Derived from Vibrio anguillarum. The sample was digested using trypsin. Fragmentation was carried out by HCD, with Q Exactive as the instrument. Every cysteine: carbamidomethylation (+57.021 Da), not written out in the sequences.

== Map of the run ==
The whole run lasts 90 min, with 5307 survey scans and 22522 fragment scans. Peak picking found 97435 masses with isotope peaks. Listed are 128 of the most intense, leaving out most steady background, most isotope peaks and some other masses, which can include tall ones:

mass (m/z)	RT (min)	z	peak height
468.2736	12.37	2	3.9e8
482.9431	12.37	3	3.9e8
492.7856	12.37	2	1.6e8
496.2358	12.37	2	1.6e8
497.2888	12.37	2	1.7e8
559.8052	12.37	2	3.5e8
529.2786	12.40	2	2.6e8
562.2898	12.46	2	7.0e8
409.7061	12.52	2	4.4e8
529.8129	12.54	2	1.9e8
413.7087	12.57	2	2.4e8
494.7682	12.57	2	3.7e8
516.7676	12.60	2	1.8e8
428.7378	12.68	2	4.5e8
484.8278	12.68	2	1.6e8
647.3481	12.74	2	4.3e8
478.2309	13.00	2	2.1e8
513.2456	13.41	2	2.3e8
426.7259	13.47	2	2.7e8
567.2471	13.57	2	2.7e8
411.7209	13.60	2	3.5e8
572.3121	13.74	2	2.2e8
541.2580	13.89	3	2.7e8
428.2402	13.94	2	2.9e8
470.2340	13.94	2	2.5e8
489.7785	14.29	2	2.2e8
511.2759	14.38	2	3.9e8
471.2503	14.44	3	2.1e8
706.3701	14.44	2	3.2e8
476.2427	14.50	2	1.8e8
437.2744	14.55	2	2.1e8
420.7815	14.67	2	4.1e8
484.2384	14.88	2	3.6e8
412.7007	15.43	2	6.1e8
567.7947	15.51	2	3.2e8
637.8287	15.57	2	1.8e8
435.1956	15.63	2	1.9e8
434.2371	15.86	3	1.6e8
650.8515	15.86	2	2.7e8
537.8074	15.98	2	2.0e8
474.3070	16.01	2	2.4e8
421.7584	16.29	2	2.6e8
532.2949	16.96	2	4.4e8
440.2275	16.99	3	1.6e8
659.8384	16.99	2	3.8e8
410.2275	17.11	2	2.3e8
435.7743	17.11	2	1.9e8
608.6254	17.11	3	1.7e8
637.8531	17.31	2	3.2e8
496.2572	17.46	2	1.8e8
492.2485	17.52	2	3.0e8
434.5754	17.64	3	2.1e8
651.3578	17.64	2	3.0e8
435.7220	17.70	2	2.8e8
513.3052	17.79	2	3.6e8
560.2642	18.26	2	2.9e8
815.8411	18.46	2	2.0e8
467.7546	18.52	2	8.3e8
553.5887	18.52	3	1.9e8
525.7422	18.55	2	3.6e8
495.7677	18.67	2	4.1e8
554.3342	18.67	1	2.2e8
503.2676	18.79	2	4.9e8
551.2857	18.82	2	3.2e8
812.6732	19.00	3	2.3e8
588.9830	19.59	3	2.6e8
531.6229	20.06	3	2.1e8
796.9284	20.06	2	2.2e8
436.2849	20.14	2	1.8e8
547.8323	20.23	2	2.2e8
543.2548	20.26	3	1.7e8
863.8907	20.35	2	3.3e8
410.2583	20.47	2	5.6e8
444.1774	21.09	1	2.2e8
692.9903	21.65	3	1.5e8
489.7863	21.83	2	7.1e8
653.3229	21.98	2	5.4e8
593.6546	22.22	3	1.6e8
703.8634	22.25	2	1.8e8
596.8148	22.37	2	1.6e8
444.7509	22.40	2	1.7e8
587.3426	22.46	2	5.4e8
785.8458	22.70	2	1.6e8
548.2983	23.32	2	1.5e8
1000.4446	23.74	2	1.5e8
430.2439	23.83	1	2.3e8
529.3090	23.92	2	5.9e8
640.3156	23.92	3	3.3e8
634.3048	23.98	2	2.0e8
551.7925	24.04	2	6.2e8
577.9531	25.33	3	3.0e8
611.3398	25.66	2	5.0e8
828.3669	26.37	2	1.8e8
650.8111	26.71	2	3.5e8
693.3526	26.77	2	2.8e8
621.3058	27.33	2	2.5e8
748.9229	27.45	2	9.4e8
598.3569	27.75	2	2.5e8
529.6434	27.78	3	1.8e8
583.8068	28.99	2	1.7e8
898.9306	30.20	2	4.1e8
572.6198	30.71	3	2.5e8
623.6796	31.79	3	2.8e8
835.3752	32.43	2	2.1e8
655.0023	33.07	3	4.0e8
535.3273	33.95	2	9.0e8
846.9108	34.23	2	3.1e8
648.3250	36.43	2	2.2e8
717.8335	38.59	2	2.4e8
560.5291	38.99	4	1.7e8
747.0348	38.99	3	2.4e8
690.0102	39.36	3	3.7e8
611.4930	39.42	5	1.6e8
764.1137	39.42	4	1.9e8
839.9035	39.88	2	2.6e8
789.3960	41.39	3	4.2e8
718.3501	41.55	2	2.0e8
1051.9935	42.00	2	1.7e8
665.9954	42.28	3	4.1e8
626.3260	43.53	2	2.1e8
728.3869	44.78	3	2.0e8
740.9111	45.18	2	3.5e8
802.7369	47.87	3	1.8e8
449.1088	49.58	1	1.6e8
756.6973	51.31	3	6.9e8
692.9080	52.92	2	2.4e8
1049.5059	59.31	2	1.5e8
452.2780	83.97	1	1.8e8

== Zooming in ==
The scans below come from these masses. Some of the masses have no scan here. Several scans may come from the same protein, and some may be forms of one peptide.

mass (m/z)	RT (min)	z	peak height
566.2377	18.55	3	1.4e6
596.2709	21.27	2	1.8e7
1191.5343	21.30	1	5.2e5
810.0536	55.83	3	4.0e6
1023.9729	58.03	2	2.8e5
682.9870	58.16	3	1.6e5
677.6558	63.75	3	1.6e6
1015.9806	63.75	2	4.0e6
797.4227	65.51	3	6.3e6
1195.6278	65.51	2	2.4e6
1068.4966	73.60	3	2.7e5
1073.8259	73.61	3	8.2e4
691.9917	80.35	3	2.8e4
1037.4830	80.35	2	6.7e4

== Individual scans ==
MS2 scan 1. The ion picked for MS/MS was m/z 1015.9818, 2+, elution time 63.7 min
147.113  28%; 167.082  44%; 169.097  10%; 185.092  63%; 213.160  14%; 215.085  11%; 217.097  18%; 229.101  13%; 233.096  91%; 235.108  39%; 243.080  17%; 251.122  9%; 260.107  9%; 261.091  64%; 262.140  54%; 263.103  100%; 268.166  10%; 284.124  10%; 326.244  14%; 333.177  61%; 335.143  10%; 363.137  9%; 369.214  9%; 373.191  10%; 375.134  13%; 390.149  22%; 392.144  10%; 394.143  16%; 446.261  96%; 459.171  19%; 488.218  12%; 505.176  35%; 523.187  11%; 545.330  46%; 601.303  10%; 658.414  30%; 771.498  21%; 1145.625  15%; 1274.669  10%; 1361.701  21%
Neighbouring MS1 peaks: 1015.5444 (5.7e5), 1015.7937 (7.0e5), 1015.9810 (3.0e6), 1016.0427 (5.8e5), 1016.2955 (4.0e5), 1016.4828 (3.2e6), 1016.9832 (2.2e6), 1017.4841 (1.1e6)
Peptide matches:
1. EMFDFSEDCVLLVLADK (confidence 99%)
From: FdtA/QdtA family cupin domain-containing protein (orf15x4, O31013)
Matched peaks:
| m/z | ion |
|---|---|
| 147.113 | y1 |
| 213.160 | internal VL |
| 217.097 | internal FS-H2O |
| 233.096 | a2 |
| 235.108 | internal FS |
| 243.080 | b2-H2O |
| 260.107 | internal CV |
| 261.091 | b2 |
| 262.140 | y2 |
| 263.103 | internal FD |
| 326.244 | internal VLL |
| 333.177 | y3 |
| 373.191 | internal CVL |
| 375.134 | internal DCV |
| 390.149 | b3-H2O |
| 394.143 | internal MFD |
| 446.261 | y4 |
| 488.218 | internal DCVL |
| 505.176 | b4-H2O |
| 523.187 | b4 |
| 545.330 | y5 |
| 658.414 | y6 |
| 771.498 | y7 |
| 1145.625 | y10 |
| 1274.669 | y11 |
| 1361.701 | y12 |

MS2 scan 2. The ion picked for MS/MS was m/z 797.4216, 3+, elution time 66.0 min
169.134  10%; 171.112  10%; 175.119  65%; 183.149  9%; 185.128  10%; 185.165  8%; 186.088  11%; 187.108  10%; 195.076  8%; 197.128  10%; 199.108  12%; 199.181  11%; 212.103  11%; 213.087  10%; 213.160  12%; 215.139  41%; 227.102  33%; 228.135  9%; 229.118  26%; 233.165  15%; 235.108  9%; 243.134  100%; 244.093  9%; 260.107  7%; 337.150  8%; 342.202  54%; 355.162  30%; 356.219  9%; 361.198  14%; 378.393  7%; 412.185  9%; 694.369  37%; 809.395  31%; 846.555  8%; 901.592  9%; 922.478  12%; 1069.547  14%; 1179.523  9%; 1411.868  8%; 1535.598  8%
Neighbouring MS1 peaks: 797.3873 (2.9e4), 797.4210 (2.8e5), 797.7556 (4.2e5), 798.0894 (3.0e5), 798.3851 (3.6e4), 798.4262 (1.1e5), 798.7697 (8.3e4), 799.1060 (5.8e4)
Peptide matches:
1. IEVLLDNPEQGLFIDSFVWR (confidence 90%)
From: FdtA/QdtA family cupin domain-containing protein (orf15x4, O31013)
Matched peaks:
| m/z | ion |
|---|---|
| 171.112 | internal GL |
| 175.119 | y1 |
| 185.165 | internal VL-CO |
| 186.088 | internal QG |
| 199.108 | internal PE-CO |
| 212.103 | internal NP |
| 213.160 | internal VL |
| 215.139 | a2 |
| 227.102 | internal PE |
| 229.118 | internal EV |
| 235.108 | internal SF |
| 243.134 | b2 |
| 337.150 | internal PEQ-H2O |
| 342.202 | b3 |
| 355.162 | internal PEQ |
| 361.198 | y2 |
| 412.185 | internal PEQG |
| 694.369 | y5 |
| 809.395 | y6 |
| 922.478 | y7 |
| 1069.547 | y8 |

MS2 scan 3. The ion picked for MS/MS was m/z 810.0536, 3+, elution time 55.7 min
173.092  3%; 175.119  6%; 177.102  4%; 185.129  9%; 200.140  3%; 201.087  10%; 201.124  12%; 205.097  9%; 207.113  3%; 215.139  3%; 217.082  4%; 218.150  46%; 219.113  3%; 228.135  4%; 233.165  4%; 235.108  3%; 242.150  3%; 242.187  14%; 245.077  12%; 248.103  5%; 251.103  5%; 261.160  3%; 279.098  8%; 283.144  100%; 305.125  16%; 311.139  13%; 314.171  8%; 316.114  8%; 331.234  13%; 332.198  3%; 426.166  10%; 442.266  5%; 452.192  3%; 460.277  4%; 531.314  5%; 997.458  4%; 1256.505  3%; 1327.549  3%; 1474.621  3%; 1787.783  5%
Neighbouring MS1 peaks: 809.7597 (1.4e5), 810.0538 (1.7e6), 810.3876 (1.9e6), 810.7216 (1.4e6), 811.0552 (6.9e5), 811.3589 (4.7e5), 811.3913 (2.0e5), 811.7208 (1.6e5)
Peptide matches:
1. FYDEADYIRDYDAFLAEIKA (confidence 90%)
From: FdtA/QdtA family cupin domain-containing protein (orf15x4, O31013)
Matched peaks:
| m/z | ion |
|---|---|
| 173.092 | internal EA-CO |
| 185.129 | internal LA |
| 200.140 | y2-H2O |
| 201.087 | internal EA |
| 201.124 | y2-NH3 |
| 217.082 | internal DE-CO |
| 218.150 | y2 |
| 219.113 | internal AF |
| 233.165 | internal FL-CO |
| 242.187 | internal IK |
| 245.077 | internal DE |
| 251.103 | internal YD-CO |
| 261.160 | internal FL |
| 279.098 | internal YD |
| 283.144 | a2 |
| 311.139 | b2 |
| 314.171 | internal LAE |
| 316.114 | internal DEA |
| 331.234 | y3 |
| 332.198 | internal AFL |
| 426.166 | b3 |
| 442.266 | y4-H2O |
| 460.277 | y4 |
| 531.314 | y5 |

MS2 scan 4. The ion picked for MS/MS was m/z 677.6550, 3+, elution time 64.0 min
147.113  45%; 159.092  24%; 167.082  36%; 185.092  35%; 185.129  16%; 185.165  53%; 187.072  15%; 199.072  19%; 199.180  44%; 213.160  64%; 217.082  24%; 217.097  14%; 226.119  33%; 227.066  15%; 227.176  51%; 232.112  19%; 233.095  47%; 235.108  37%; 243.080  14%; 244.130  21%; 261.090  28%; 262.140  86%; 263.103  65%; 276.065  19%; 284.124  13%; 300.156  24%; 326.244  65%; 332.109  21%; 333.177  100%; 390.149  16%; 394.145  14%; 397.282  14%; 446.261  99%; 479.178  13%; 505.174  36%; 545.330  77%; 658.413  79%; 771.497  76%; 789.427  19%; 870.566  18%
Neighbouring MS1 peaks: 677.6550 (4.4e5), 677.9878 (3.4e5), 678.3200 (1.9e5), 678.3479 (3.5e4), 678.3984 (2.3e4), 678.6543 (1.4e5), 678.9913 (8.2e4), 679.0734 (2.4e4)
The same neutral mass as scan 1, in a different charge state and at about the same time. Shared peaks include that scan's b2, y1, y2, y3, y4, y5, y6 and y7.
Peptide matches:
1. EMFDFSEDCVLLVLADK (confidence 99%)
From: FdtA/QdtA family cupin domain-containing protein (orf15x4, O31013)
Matched peaks:
| m/z | ion |
|---|---|
| 147.113 | y1 |
| 185.129 | internal LA |
| 185.165 | internal VL-CO |
| 187.072 | internal AD |
| 199.072 | internal SE-H2O |
| 199.180 | internal LL-CO |
| 213.160 | internal VL |
| 217.082 | internal SE |
| 217.097 | internal FS-H2O |
| 227.176 | internal LL |
| 233.095 | a2 |
| 235.108 | internal FS |
| 243.080 | b2-H2O |
| 244.130 | y2-H2O |
| 261.090 | b2 |
| 262.140 | y2 |
| 263.103 | internal FD |
| 276.065 | internal DC |
| 300.156 | internal LAD |
| 326.244 | internal VLL |
| 332.109 | internal SED |
| 333.177 | y3 |
| 390.149 | b3-H2O |
| 394.145 | internal MFD |
| 397.282 | internal LVLA |
| 446.261 | y4 |
| 479.178 | internal DFSE |
| 505.174 | b4-H2O |
| 545.330 | y5 |
| 658.413 | y6 |
| 771.497 | y7 |
| 870.566 | y8 |

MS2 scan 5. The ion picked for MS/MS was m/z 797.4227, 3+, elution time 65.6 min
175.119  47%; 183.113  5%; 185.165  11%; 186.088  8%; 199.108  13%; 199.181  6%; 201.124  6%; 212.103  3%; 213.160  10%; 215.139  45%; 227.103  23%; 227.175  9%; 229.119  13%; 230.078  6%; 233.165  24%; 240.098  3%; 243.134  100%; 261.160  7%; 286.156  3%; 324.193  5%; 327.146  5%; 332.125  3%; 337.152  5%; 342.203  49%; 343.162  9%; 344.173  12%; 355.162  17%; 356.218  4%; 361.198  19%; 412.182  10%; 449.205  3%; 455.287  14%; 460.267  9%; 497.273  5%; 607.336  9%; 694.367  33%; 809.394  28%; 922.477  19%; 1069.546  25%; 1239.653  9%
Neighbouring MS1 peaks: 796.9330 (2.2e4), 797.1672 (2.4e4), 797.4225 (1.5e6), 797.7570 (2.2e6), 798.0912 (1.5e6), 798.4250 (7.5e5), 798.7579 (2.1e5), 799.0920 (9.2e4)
Same precursor as scan 2 and at about the same time. Shared peaks include scan 2's b2, b3, y1, y2, y5, y6, y7 and y8.
Peptide matches:
1. IEVLLDNPEQGLFIDSFVWR (confidence 99%)
From: FdtA/QdtA family cupin domain-containing protein (orf15x4, O31013)
Matched peaks:
| m/z | ion |
|---|---|
| 175.119 | y1 |
| 185.165 | internal VL-CO |
| 186.088 | internal QG |
| 199.108 | internal PE-CO |
| 199.181 | internal LL-CO |
| 201.124 | internal EV-CO |
| 212.103 | internal NP |
| 213.160 | internal VL |
| 215.139 | a2 |
| 227.103 | internal PE |
| 227.175 | internal LL |
| 229.119 | internal EV |
| 230.078 | internal DN |
| 233.165 | internal LF-CO |
| 243.134 | b2 |
| 261.160 | internal LF |
| 286.156 | internal VW |
| 324.193 | b3-H2O |
| 337.152 | internal PEQ-H2O |
| 342.203 | b3 |
| 343.162 | internal LDN |
| 344.173 | y2-NH3 |
| 355.162 | internal PEQ |
| 361.198 | y2 |
| 412.182 | internal PEQG |
| 449.205 | internal DSFV |
| 455.287 | b4 |
| 460.267 | y3 |
| 607.336 | y4 |
| 694.367 | y5 |
| 809.394 | y6 |
| 922.477 | y7 |
| 1069.546 | y8 |
| 1239.653 | y10 |

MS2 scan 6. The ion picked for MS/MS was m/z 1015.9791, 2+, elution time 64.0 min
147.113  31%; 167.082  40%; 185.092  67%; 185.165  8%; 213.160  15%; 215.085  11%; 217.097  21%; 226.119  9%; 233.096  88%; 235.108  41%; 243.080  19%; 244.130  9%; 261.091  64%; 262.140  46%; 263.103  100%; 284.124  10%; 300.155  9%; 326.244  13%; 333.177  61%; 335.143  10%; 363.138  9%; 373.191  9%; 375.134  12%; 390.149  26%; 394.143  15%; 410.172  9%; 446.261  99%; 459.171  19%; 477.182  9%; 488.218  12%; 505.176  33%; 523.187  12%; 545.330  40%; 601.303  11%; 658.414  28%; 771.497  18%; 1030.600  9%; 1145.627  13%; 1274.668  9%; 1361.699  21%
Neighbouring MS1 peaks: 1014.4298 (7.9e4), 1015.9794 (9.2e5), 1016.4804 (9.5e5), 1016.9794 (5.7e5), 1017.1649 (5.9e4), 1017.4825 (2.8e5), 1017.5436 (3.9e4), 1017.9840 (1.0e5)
The same neutral mass as scan 4, at another charge and at about the same time. Recurring here: scan 4's b2, y1, y2, y3, y4, y5, y6 and y7.
Peptide matches:
1. EMFDFSEDCVLLVLADK (confidence 99%)
From: FdtA/QdtA family cupin domain-containing protein (orf15x4, O31013)
Matched peaks:
| m/z | ion |
|---|---|
| 147.113 | y1 |
| 185.165 | internal VL-CO |
| 213.160 | internal VL |
| 217.097 | internal FS-H2O |
| 233.096 | a2 |
| 235.108 | internal FS |
| 243.080 | b2-H2O |
| 244.130 | y2-H2O |
| 261.091 | b2 |
| 262.140 | y2 |
| 263.103 | internal FD |
| 300.155 | internal LAD |
| 326.244 | internal VLL |
| 333.177 | y3 |
| 373.191 | internal CVL |
| 375.134 | internal DCV |
| 390.149 | b3-H2O |
| 394.143 | internal MFD |
| 410.172 | internal FDF |
| 446.261 | y4 |
| 488.218 | internal DCVL |
| 505.176 | b4-H2O |
| 523.187 | b4 |
| 545.330 | y5 |
| 658.414 | y6 |
| 771.497 | y7 |
| 1030.600 | y9 |
| 1145.627 | y10 |
| 1274.668 | y11 |
| 1361.699 | y12 |

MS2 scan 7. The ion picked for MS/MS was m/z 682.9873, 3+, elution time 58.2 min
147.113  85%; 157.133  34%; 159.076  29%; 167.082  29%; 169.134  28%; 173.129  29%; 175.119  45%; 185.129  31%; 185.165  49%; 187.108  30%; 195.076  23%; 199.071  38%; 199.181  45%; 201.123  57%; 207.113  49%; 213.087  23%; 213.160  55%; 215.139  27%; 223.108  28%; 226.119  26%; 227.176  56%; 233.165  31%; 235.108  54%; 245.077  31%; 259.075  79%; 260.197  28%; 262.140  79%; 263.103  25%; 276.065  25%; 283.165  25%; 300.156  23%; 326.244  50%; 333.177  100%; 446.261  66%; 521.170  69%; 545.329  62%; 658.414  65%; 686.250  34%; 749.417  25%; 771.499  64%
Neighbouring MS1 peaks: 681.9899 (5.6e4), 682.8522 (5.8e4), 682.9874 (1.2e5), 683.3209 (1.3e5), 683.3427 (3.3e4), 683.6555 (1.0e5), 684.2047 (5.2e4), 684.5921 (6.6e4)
Against scan 1, the neutral mass is about 15.99 Da heavier. Recurring here: that scan's y1, y2, y3, y4, y5, y6 and y7.
Peptide matches:
1. EM[+15.9949]FDFSEDCVLLVLADK (confidence 99%)
From: FdtA/QdtA family cupin domain-containing protein (orf15x4, O31013)
Matched peaks:
| m/z | ion |
|---|---|
| 147.113 | y1 |
| 157.133 | internal LA-CO |
| 185.129 | internal LA |
| 185.165 | internal VL-CO |
| 199.181 | internal LL-CO |
| 207.113 | internal FS-CO |
| 213.087 | b2-CH4SO |
| 213.160 | internal VL |
| 227.176 | internal LL |
| 235.108 | internal FS |
| 245.077 | internal ED |
| 259.075 | b2-H2O |
| 262.140 | y2 |
| 263.103 | internal FD |
| 276.065 | internal DC |
| 300.156 | internal LAD |
| 326.244 | internal VLL |
| 333.177 | y3 |
| 446.261 | y4 |
| 521.170 | b4-H2O |
| 545.329 | y5 |
| 658.414 | y6 |
| 686.250 | b5 |
| 771.499 | y7 |

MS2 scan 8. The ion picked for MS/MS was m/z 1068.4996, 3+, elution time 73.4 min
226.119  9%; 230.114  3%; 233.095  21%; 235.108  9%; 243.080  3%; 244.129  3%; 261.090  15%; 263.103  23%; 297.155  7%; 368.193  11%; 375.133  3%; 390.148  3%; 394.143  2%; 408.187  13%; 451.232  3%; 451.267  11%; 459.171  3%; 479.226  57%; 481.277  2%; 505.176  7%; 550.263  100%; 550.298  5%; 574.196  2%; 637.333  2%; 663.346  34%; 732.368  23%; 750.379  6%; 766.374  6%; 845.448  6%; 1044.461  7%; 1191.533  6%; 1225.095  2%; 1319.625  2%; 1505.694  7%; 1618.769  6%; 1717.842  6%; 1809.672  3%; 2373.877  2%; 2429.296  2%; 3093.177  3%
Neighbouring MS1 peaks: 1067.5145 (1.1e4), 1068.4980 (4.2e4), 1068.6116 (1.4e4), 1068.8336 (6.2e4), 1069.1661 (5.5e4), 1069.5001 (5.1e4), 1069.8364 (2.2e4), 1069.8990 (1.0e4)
Relative to scan 1, this peptide measures about 1172.53 Da heavier. Shared peaks include that scan's b2. Shifted by that mass: scan 1's y1 to 1319.625 (y10 here), y3 to 1505.694 (y12 here), y4 to 1618.769 (y13 here), y5 to 1717.842 (y14 here).
Peptide matches:
1. EMFDFSEDCVLLVLADKFYDEADYIR (confidence 90%)
From: FdtA/QdtA family cupin domain-containing protein (orf15x4, O31013)
Matched peaks:
| m/z | ion |
|---|---|
| 233.095 | a2 |
| 243.080 | b2-H2O |
| 261.090 | b2 |
| 375.133 | internal DCV |
| 390.148 | b3-H2O |
| 394.143 | internal MFD |
| 451.267 | y3 |
| 505.176 | b4-H2O |
| 637.333 | y5 |
| 766.374 | y6 |
| 1044.461 | y8 |
| 1191.533 | y9 |
| 1319.625 | y10 |
| 1505.694 | y12 |
| 1618.769 | y13 |
| 1717.842 | y14 |

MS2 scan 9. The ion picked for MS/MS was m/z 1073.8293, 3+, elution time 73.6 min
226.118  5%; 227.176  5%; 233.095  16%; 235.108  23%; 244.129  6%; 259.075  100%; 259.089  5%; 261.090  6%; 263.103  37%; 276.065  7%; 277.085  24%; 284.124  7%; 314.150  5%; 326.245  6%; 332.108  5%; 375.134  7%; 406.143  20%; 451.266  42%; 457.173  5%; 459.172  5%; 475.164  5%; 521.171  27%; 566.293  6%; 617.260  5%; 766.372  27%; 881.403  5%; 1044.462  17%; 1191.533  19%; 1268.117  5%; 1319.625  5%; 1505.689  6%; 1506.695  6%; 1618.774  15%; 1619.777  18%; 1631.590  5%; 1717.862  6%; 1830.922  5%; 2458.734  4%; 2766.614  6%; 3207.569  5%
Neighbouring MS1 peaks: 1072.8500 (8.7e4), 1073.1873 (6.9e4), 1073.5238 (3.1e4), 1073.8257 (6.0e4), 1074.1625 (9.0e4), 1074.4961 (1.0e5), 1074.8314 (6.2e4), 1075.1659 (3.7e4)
Compared with scan 8, this peptide measures about 15.99 Da heavier. The peaks in common include scan 8's y3, y6, y8, y9, y10, y12 and y13. Shifted by that mass: scan 8's b2 to 277.085.
Peptide matches:
1. EM[+15.9949]FDFSEDCVLLVLADKFYDEADYIR (confidence 90%)
From: FdtA/QdtA family cupin domain-containing protein (orf15x4, O31013)
Matched peaks:
| m/z | ion |
|---|---|
| 227.176 | internal LL |
| 235.108 | internal FS |
| 244.129 | internal DK |
| 259.075 | b2-H2O |
| 263.103 | internal FD |
| 276.065 | internal DC |
| 277.085 | b2 |
| 326.245 | internal VLL |
| 332.108 | internal SED |
| 375.134 | internal DCV |
| 406.143 | b3-H2O |
| 451.266 | y3 |
| 521.171 | b4-H2O |
| 566.293 | y4 |
| 766.372 | y6 |
| 881.403 | y7 |
| 1044.462 | y8 |
| 1191.533 | y9 |
| 1319.625 | y10 |
| 1505.689 | y12 |
| 1506.695 | y12+i |
| 1618.774 | y13 |
| 1619.777 | y13+i |
| 1830.922 | y15 |

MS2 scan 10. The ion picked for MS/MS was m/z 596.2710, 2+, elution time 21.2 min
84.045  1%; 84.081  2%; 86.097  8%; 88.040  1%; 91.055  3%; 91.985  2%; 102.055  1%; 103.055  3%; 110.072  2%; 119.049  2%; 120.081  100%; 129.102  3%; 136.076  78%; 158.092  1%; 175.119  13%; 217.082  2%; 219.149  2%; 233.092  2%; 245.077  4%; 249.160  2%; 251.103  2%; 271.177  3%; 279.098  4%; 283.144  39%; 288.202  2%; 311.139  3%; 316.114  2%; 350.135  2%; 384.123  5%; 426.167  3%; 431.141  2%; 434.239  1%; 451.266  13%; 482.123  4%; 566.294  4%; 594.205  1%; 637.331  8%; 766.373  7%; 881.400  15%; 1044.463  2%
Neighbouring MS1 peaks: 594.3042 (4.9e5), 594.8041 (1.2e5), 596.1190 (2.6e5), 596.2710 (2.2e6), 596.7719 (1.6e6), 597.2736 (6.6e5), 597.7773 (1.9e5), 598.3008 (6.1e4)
Against scan 8, this peptide measures about 2011.95 Da lighter. The peaks in common include scan 8's y3, y5, y6 and y8.
Peptide matches:
1. FYDEADYIR (confidence 99%)
From: FdtA/QdtA family cupin domain-containing protein (orf15x4, O31013)
Matched peaks:
| m/z | ion |
|---|---|
| 84.045 | immonium E-H2O |
| 86.097 | immonium L/I |
| 88.040 | immonium D |
| 102.055 | immonium E |
| 120.081 | immonium F |
| 136.076 | immonium Y |
| 158.092 | y1-NH3 |
| 175.119 | y1 |
| 217.082 | internal DE-CO |
| 245.077 | internal DE |
| 251.103 | internal YD-CO |
| 271.177 | y2-NH3 |
| 279.098 | internal YD |
| 283.144 | a2 |
| 288.202 | y2 |
| 311.139 | b2 |
| 316.114 | internal DEA |
| 350.135 | internal ADY |
| 426.167 | b3 |
| 431.141 | internal DEAD |
| 434.239 | y3-NH3 |
| 451.266 | y3 |
| 566.294 | y4 |
| 637.331 | y5 |
| 766.373 | y6 |
| 881.400 | y7 |
| 1044.463 | y8 |

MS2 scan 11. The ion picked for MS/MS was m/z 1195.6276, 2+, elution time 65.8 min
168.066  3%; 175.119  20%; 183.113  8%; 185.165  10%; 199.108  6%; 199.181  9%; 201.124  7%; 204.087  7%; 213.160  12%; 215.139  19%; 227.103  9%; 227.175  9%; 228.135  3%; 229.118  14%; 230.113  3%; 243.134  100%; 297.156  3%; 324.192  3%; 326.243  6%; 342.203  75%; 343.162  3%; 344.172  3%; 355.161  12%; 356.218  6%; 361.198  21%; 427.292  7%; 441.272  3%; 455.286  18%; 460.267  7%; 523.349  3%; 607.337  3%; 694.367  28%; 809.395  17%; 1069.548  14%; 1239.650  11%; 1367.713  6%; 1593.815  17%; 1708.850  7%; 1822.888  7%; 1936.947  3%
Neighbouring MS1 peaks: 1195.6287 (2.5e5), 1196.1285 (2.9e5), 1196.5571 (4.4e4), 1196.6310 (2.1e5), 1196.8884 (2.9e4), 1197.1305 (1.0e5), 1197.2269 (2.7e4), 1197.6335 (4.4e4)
Same neutral mass as scan 2, in a different charge state and at about the same time. Recurring here: that scan's b2, b3, y1, y2, y5, y6 and y8.
Peptide matches:
1. IEVLLDNPEQGLFIDSFVWR (confidence 99%)
From: FdtA/QdtA family cupin domain-containing protein (orf15x4, O31013)
Matched peaks:
| m/z | ion |
|---|---|
| 175.119 | y1 |
| 185.165 | internal VL-CO |
| 199.108 | internal PE-CO |
| 199.181 | internal LL-CO |
| 201.124 | internal EV-CO |
| 213.160 | internal VL |
| 215.139 | a2 |
| 227.103 | internal PE |
| 227.175 | internal LL |
| 229.118 | internal EV |
| 243.134 | b2 |
| 324.192 | b3-H2O |
| 326.243 | internal VLL |
| 342.203 | b3 |
| 343.162 | internal LDN |
| 344.172 | y2-NH3 |
| 355.161 | internal PEQ |
| 361.198 | y2 |
| 427.292 | a4 |
| 441.272 | internal VLLD |
| 455.286 | b4 |
| 460.267 | y3 |
| 607.337 | y4 |
| 694.367 | y5 |
| 809.395 | y6 |
| 1069.548 | y8 |
| 1239.650 | y10 |
| 1367.713 | y11 |
| 1593.815 | y13 |
| 1822.888 | y15 |

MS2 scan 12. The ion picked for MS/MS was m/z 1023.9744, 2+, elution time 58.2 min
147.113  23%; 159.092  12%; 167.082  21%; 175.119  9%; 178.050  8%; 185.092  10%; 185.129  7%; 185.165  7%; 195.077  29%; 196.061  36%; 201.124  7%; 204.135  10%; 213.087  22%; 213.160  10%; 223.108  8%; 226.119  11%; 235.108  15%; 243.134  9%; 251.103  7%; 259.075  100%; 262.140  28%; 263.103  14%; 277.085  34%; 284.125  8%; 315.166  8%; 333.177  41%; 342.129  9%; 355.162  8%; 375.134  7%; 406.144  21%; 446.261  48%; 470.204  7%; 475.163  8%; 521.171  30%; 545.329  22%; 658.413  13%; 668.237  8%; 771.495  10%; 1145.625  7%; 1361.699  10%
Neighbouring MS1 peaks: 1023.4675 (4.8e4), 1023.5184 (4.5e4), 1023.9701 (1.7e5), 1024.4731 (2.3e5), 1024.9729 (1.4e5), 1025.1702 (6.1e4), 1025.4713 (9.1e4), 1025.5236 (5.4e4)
The same neutral mass as scan 7, in a different charge state and at about the same time. The peaks in common include scan 7's y1, y2, y3, y4, y5, y6 and y7.
Peptide matches:
1. EM[+15.9949]FDFSEDCVLLVLADK (confidence 99%)
From: FdtA/QdtA family cupin domain-containing protein (orf15x4, O31013)
Matched peaks:
| m/z | ion |
|---|---|
| 147.113 | y1 |
| 185.129 | internal LA |
| 185.165 | internal VL-CO |
| 213.087 | b2-CH4SO |
| 213.160 | internal VL |
| 235.108 | internal FS |
| 259.075 | b2-H2O |
| 262.140 | y2 |
| 263.103 | internal FD |
| 277.085 | b2 |
| 315.166 | y3-H2O |
| 333.177 | y3 |
| 375.134 | internal DCV |
| 406.144 | b3-H2O |
| 446.261 | y4 |
| 521.171 | b4-H2O |
| 545.329 | y5 |
| 658.413 | y6 |
| 668.237 | b5-H2O |
| 771.495 | y7 |
| 1145.625 | y10 |
| 1361.699 | y12 |

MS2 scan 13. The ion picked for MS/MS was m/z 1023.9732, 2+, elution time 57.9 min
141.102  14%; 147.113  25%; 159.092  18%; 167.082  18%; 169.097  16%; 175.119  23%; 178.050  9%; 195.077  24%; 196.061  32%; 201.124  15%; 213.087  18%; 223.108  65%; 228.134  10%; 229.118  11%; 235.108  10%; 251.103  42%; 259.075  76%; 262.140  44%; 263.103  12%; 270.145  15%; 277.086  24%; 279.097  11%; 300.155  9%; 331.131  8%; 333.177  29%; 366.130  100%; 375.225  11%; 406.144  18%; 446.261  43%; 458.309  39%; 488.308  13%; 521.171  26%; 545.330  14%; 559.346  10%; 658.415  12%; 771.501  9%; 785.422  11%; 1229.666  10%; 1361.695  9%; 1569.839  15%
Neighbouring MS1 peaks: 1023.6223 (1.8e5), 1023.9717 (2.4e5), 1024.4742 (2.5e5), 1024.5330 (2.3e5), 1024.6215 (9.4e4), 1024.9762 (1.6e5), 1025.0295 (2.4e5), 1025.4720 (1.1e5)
The same precursor as scan 12 and at about the same time. Shared peaks include scan 12's y1, y2, y3, y4, y5, y6, y7 and y12.
Peptide matches:
1. EM[+15.9949]FDFSEDCVLLVLADK (confidence 99%)
From: FdtA/QdtA family cupin domain-containing protein (orf15x4, O31013)
Matched peaks:
| m/z | ion |
|---|---|
| 147.113 | y1 |
| 213.087 | b2-CH4SO |
| 259.075 | b2-H2O |
| 262.140 | y2 |
| 277.086 | b2 |
| 300.155 | internal LAD |
| 333.177 | y3 |
| 406.144 | b3-H2O |
| 446.261 | y4 |
| 521.171 | b4-H2O |
| 545.330 | y5 |
| 658.415 | y6 |
| 771.501 | y7 |
| 1361.695 | y12 |

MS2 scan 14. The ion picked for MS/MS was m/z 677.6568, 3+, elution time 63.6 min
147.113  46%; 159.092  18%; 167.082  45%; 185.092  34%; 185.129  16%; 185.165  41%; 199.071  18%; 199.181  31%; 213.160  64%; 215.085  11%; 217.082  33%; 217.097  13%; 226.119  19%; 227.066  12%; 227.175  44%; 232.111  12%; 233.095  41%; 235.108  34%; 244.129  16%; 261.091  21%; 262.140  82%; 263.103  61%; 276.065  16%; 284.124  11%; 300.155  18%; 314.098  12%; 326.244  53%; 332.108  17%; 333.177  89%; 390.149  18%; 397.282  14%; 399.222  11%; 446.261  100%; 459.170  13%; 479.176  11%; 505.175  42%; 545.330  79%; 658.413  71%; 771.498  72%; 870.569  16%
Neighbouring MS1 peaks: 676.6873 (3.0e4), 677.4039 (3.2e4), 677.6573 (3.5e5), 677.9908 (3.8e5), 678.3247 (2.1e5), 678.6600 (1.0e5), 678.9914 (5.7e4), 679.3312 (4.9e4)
Same neutral mass as scan 1, in a different charge state and at about the same time. Recurring here: scan 1's b2, y1, y2, y3, y4, y5, y6 and y7.
Peptide matches:
1. EMFDFSEDCVLLVLADK (confidence 99%)
From: FdtA/QdtA family cupin domain-containing protein (orf15x4, O31013)
Matched peaks:
| m/z | ion |
|---|---|
| 147.113 | y1 |
| 185.129 | internal LA |
| 185.165 | internal VL-CO |
| 199.071 | internal SE-H2O |
| 199.181 | internal LL-CO |
| 213.160 | internal VL |
| 217.082 | internal SE |
| 217.097 | internal FS-H2O |
| 227.175 | internal LL |
| 233.095 | a2 |
| 235.108 | internal FS |
| 244.129 | y2-H2O |
| 261.091 | b2 |
| 262.140 | y2 |
| 263.103 | internal FD |
| 276.065 | internal DC |
| 300.155 | internal LAD |
| 314.098 | internal SED-H2O |
| 326.244 | internal VLL |
| 332.108 | internal SED |
| 333.177 | y3 |
| 390.149 | b3-H2O |
| 397.282 | internal LVLA |
| 399.222 | internal VLAD |
| 446.261 | y4 |
| 479.176 | internal DFSE |
| 505.175 | b4-H2O |
| 545.330 | y5 |
| 658.413 | y6 |
| 771.498 | y7 |
| 870.569 | y8 |

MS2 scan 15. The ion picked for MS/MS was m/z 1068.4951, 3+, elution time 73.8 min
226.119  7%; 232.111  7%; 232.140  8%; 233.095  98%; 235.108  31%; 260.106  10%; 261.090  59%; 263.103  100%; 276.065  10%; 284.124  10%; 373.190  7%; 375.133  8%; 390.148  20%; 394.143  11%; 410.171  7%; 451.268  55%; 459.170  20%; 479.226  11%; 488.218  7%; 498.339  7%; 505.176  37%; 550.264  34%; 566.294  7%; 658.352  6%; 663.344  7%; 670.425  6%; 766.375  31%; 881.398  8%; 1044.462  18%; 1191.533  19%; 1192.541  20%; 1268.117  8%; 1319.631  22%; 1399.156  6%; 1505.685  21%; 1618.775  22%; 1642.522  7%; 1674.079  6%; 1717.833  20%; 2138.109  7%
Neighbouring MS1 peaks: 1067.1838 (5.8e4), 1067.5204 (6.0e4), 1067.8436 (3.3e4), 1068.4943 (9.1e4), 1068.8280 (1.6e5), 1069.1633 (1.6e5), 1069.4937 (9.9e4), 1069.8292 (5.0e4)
Same precursor as scan 8 and at about the same time. Shared peaks include that scan's y3, y6, y8, y9, y10, y12, y13 and y14.
Peptide matches:
1. EMFDFSEDCVLLVLADKFYDEADYIR (confidence 90%)
From: FdtA/QdtA family cupin domain-containing protein (orf15x4, O31013)
Matched peaks:
| m/z | ion |
|---|---|
| 232.111 | internal CV-CO |
| 233.095 | a2 |
| 235.108 | internal FS |
| 260.106 | internal CV |
| 261.090 | b2 |
| 263.103 | internal FD |
| 276.065 | internal DC |
| 373.190 | internal CVL |
| 375.133 | internal DCV |
| 390.148 | b3-H2O |
| 394.143 | internal MFD |
| 410.171 | internal FDF |
| 451.268 | y3 |
| 488.218 | internal DCVL |
| 505.176 | b4-H2O |
| 566.294 | y4 |
| 766.375 | y6 |
| 881.398 | y7 |
| 1044.462 | y8 |
| 1191.533 | y9 |
| 1192.541 | y9+i |
| 1319.631 | y10 |
| 1505.685 | y12 |
| 1618.775 | y13 |
| 1717.833 | y14 |

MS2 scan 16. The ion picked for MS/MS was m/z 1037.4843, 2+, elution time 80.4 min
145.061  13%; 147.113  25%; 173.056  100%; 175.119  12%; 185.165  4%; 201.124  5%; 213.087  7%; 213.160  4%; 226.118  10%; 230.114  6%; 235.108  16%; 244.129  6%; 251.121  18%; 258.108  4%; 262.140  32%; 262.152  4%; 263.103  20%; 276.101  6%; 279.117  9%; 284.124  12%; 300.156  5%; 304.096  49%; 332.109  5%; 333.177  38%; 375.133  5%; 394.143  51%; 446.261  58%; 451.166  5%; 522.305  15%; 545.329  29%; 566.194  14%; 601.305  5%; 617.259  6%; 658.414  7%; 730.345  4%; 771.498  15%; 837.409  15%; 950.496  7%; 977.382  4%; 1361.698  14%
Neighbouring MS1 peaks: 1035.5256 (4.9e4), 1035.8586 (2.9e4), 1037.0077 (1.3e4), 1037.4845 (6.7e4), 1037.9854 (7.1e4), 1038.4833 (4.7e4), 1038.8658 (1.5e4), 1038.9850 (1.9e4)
Against scan 1, this peptide measures about 43.00 Da heavier. Recurring here: that scan's y1, y2, y3, y4, y5, y6, y7 and y12. Shifted by that mass: that scan's b2 to 304.096, b4 to 566.194.
Peptide matches:
1. [+43.0058]-EMFDFSEDCVLLVLADK (confidence 90%)
From: FdtA/QdtA family cupin domain-containing protein (orf15x4, O31013)
Matched peaks:
| m/z | ion |
|---|---|
| 145.061 | a1 |
| 147.113 | y1 |
| 173.056 | b1 |
| 185.165 | internal VL-CO |
| 213.160 | internal VL |
| 235.108 | internal FS |
| 244.129 | y2-H2O |
| 251.121 | internal MF-CO |
| 262.140 | y2 |
| 263.103 | internal FD |
| 276.101 | a2 |
| 279.117 | internal MF |
| 300.156 | internal LAD |
| 304.096 | b2 |
| 332.109 | internal SED |
| 333.177 | y3 |
| 375.133 | internal DCV |
| 394.143 | internal MFD |
| 446.261 | y4 |
| 451.166 | b3 |
| 545.329 | y5 |
| 566.194 | b4 |
| 658.414 | y6 |
| 771.498 | y7 |
| 1361.698 | y12 |

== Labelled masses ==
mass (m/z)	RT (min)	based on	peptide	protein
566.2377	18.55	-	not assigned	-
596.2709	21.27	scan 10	FYDEADYIR	orf15x4
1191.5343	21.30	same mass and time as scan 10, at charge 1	FYDEADYIR	orf15x4
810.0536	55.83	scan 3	FYDEADYIRDYDAFLAEIKA	orf15x4
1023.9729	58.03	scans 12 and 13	EM[+15.9949]FDFSEDCVLLVLADK	orf15x4
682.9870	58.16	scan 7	EM[+15.9949]FDFSEDCVLLVLADK	orf15x4
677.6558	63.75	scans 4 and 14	EMFDFSEDCVLLVLADK	orf15x4
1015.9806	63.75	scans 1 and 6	EMFDFSEDCVLLVLADK	orf15x4
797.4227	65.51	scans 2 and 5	IEVLLDNPEQGLFIDSFVWR	orf15x4
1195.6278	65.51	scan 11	IEVLLDNPEQGLFIDSFVWR	orf15x4
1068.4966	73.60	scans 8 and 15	EMFDFSEDCVLLVLADKFYDEADYIR	orf15x4
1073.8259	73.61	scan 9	EM[+15.9949]FDFSEDCVLLVLADKFYDEADYIR	orf15x4
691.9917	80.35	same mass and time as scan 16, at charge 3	[+43.0058]-EMFDFSEDCVLLVLADK	orf15x4
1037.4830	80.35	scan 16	[+43.0058]-EMFDFSEDCVLLVLADK	orf15x4

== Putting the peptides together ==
- Scans 1, 2, 3, 4, 5, 6, 7, 8, 9, 10, 11, 12, 13, 14, 15 and 16: 5 peptides of FdtA/QdtA family cupin domain-containing protein (orf15x4, O31013). These scans cover residues 76-132 of its 132 residues.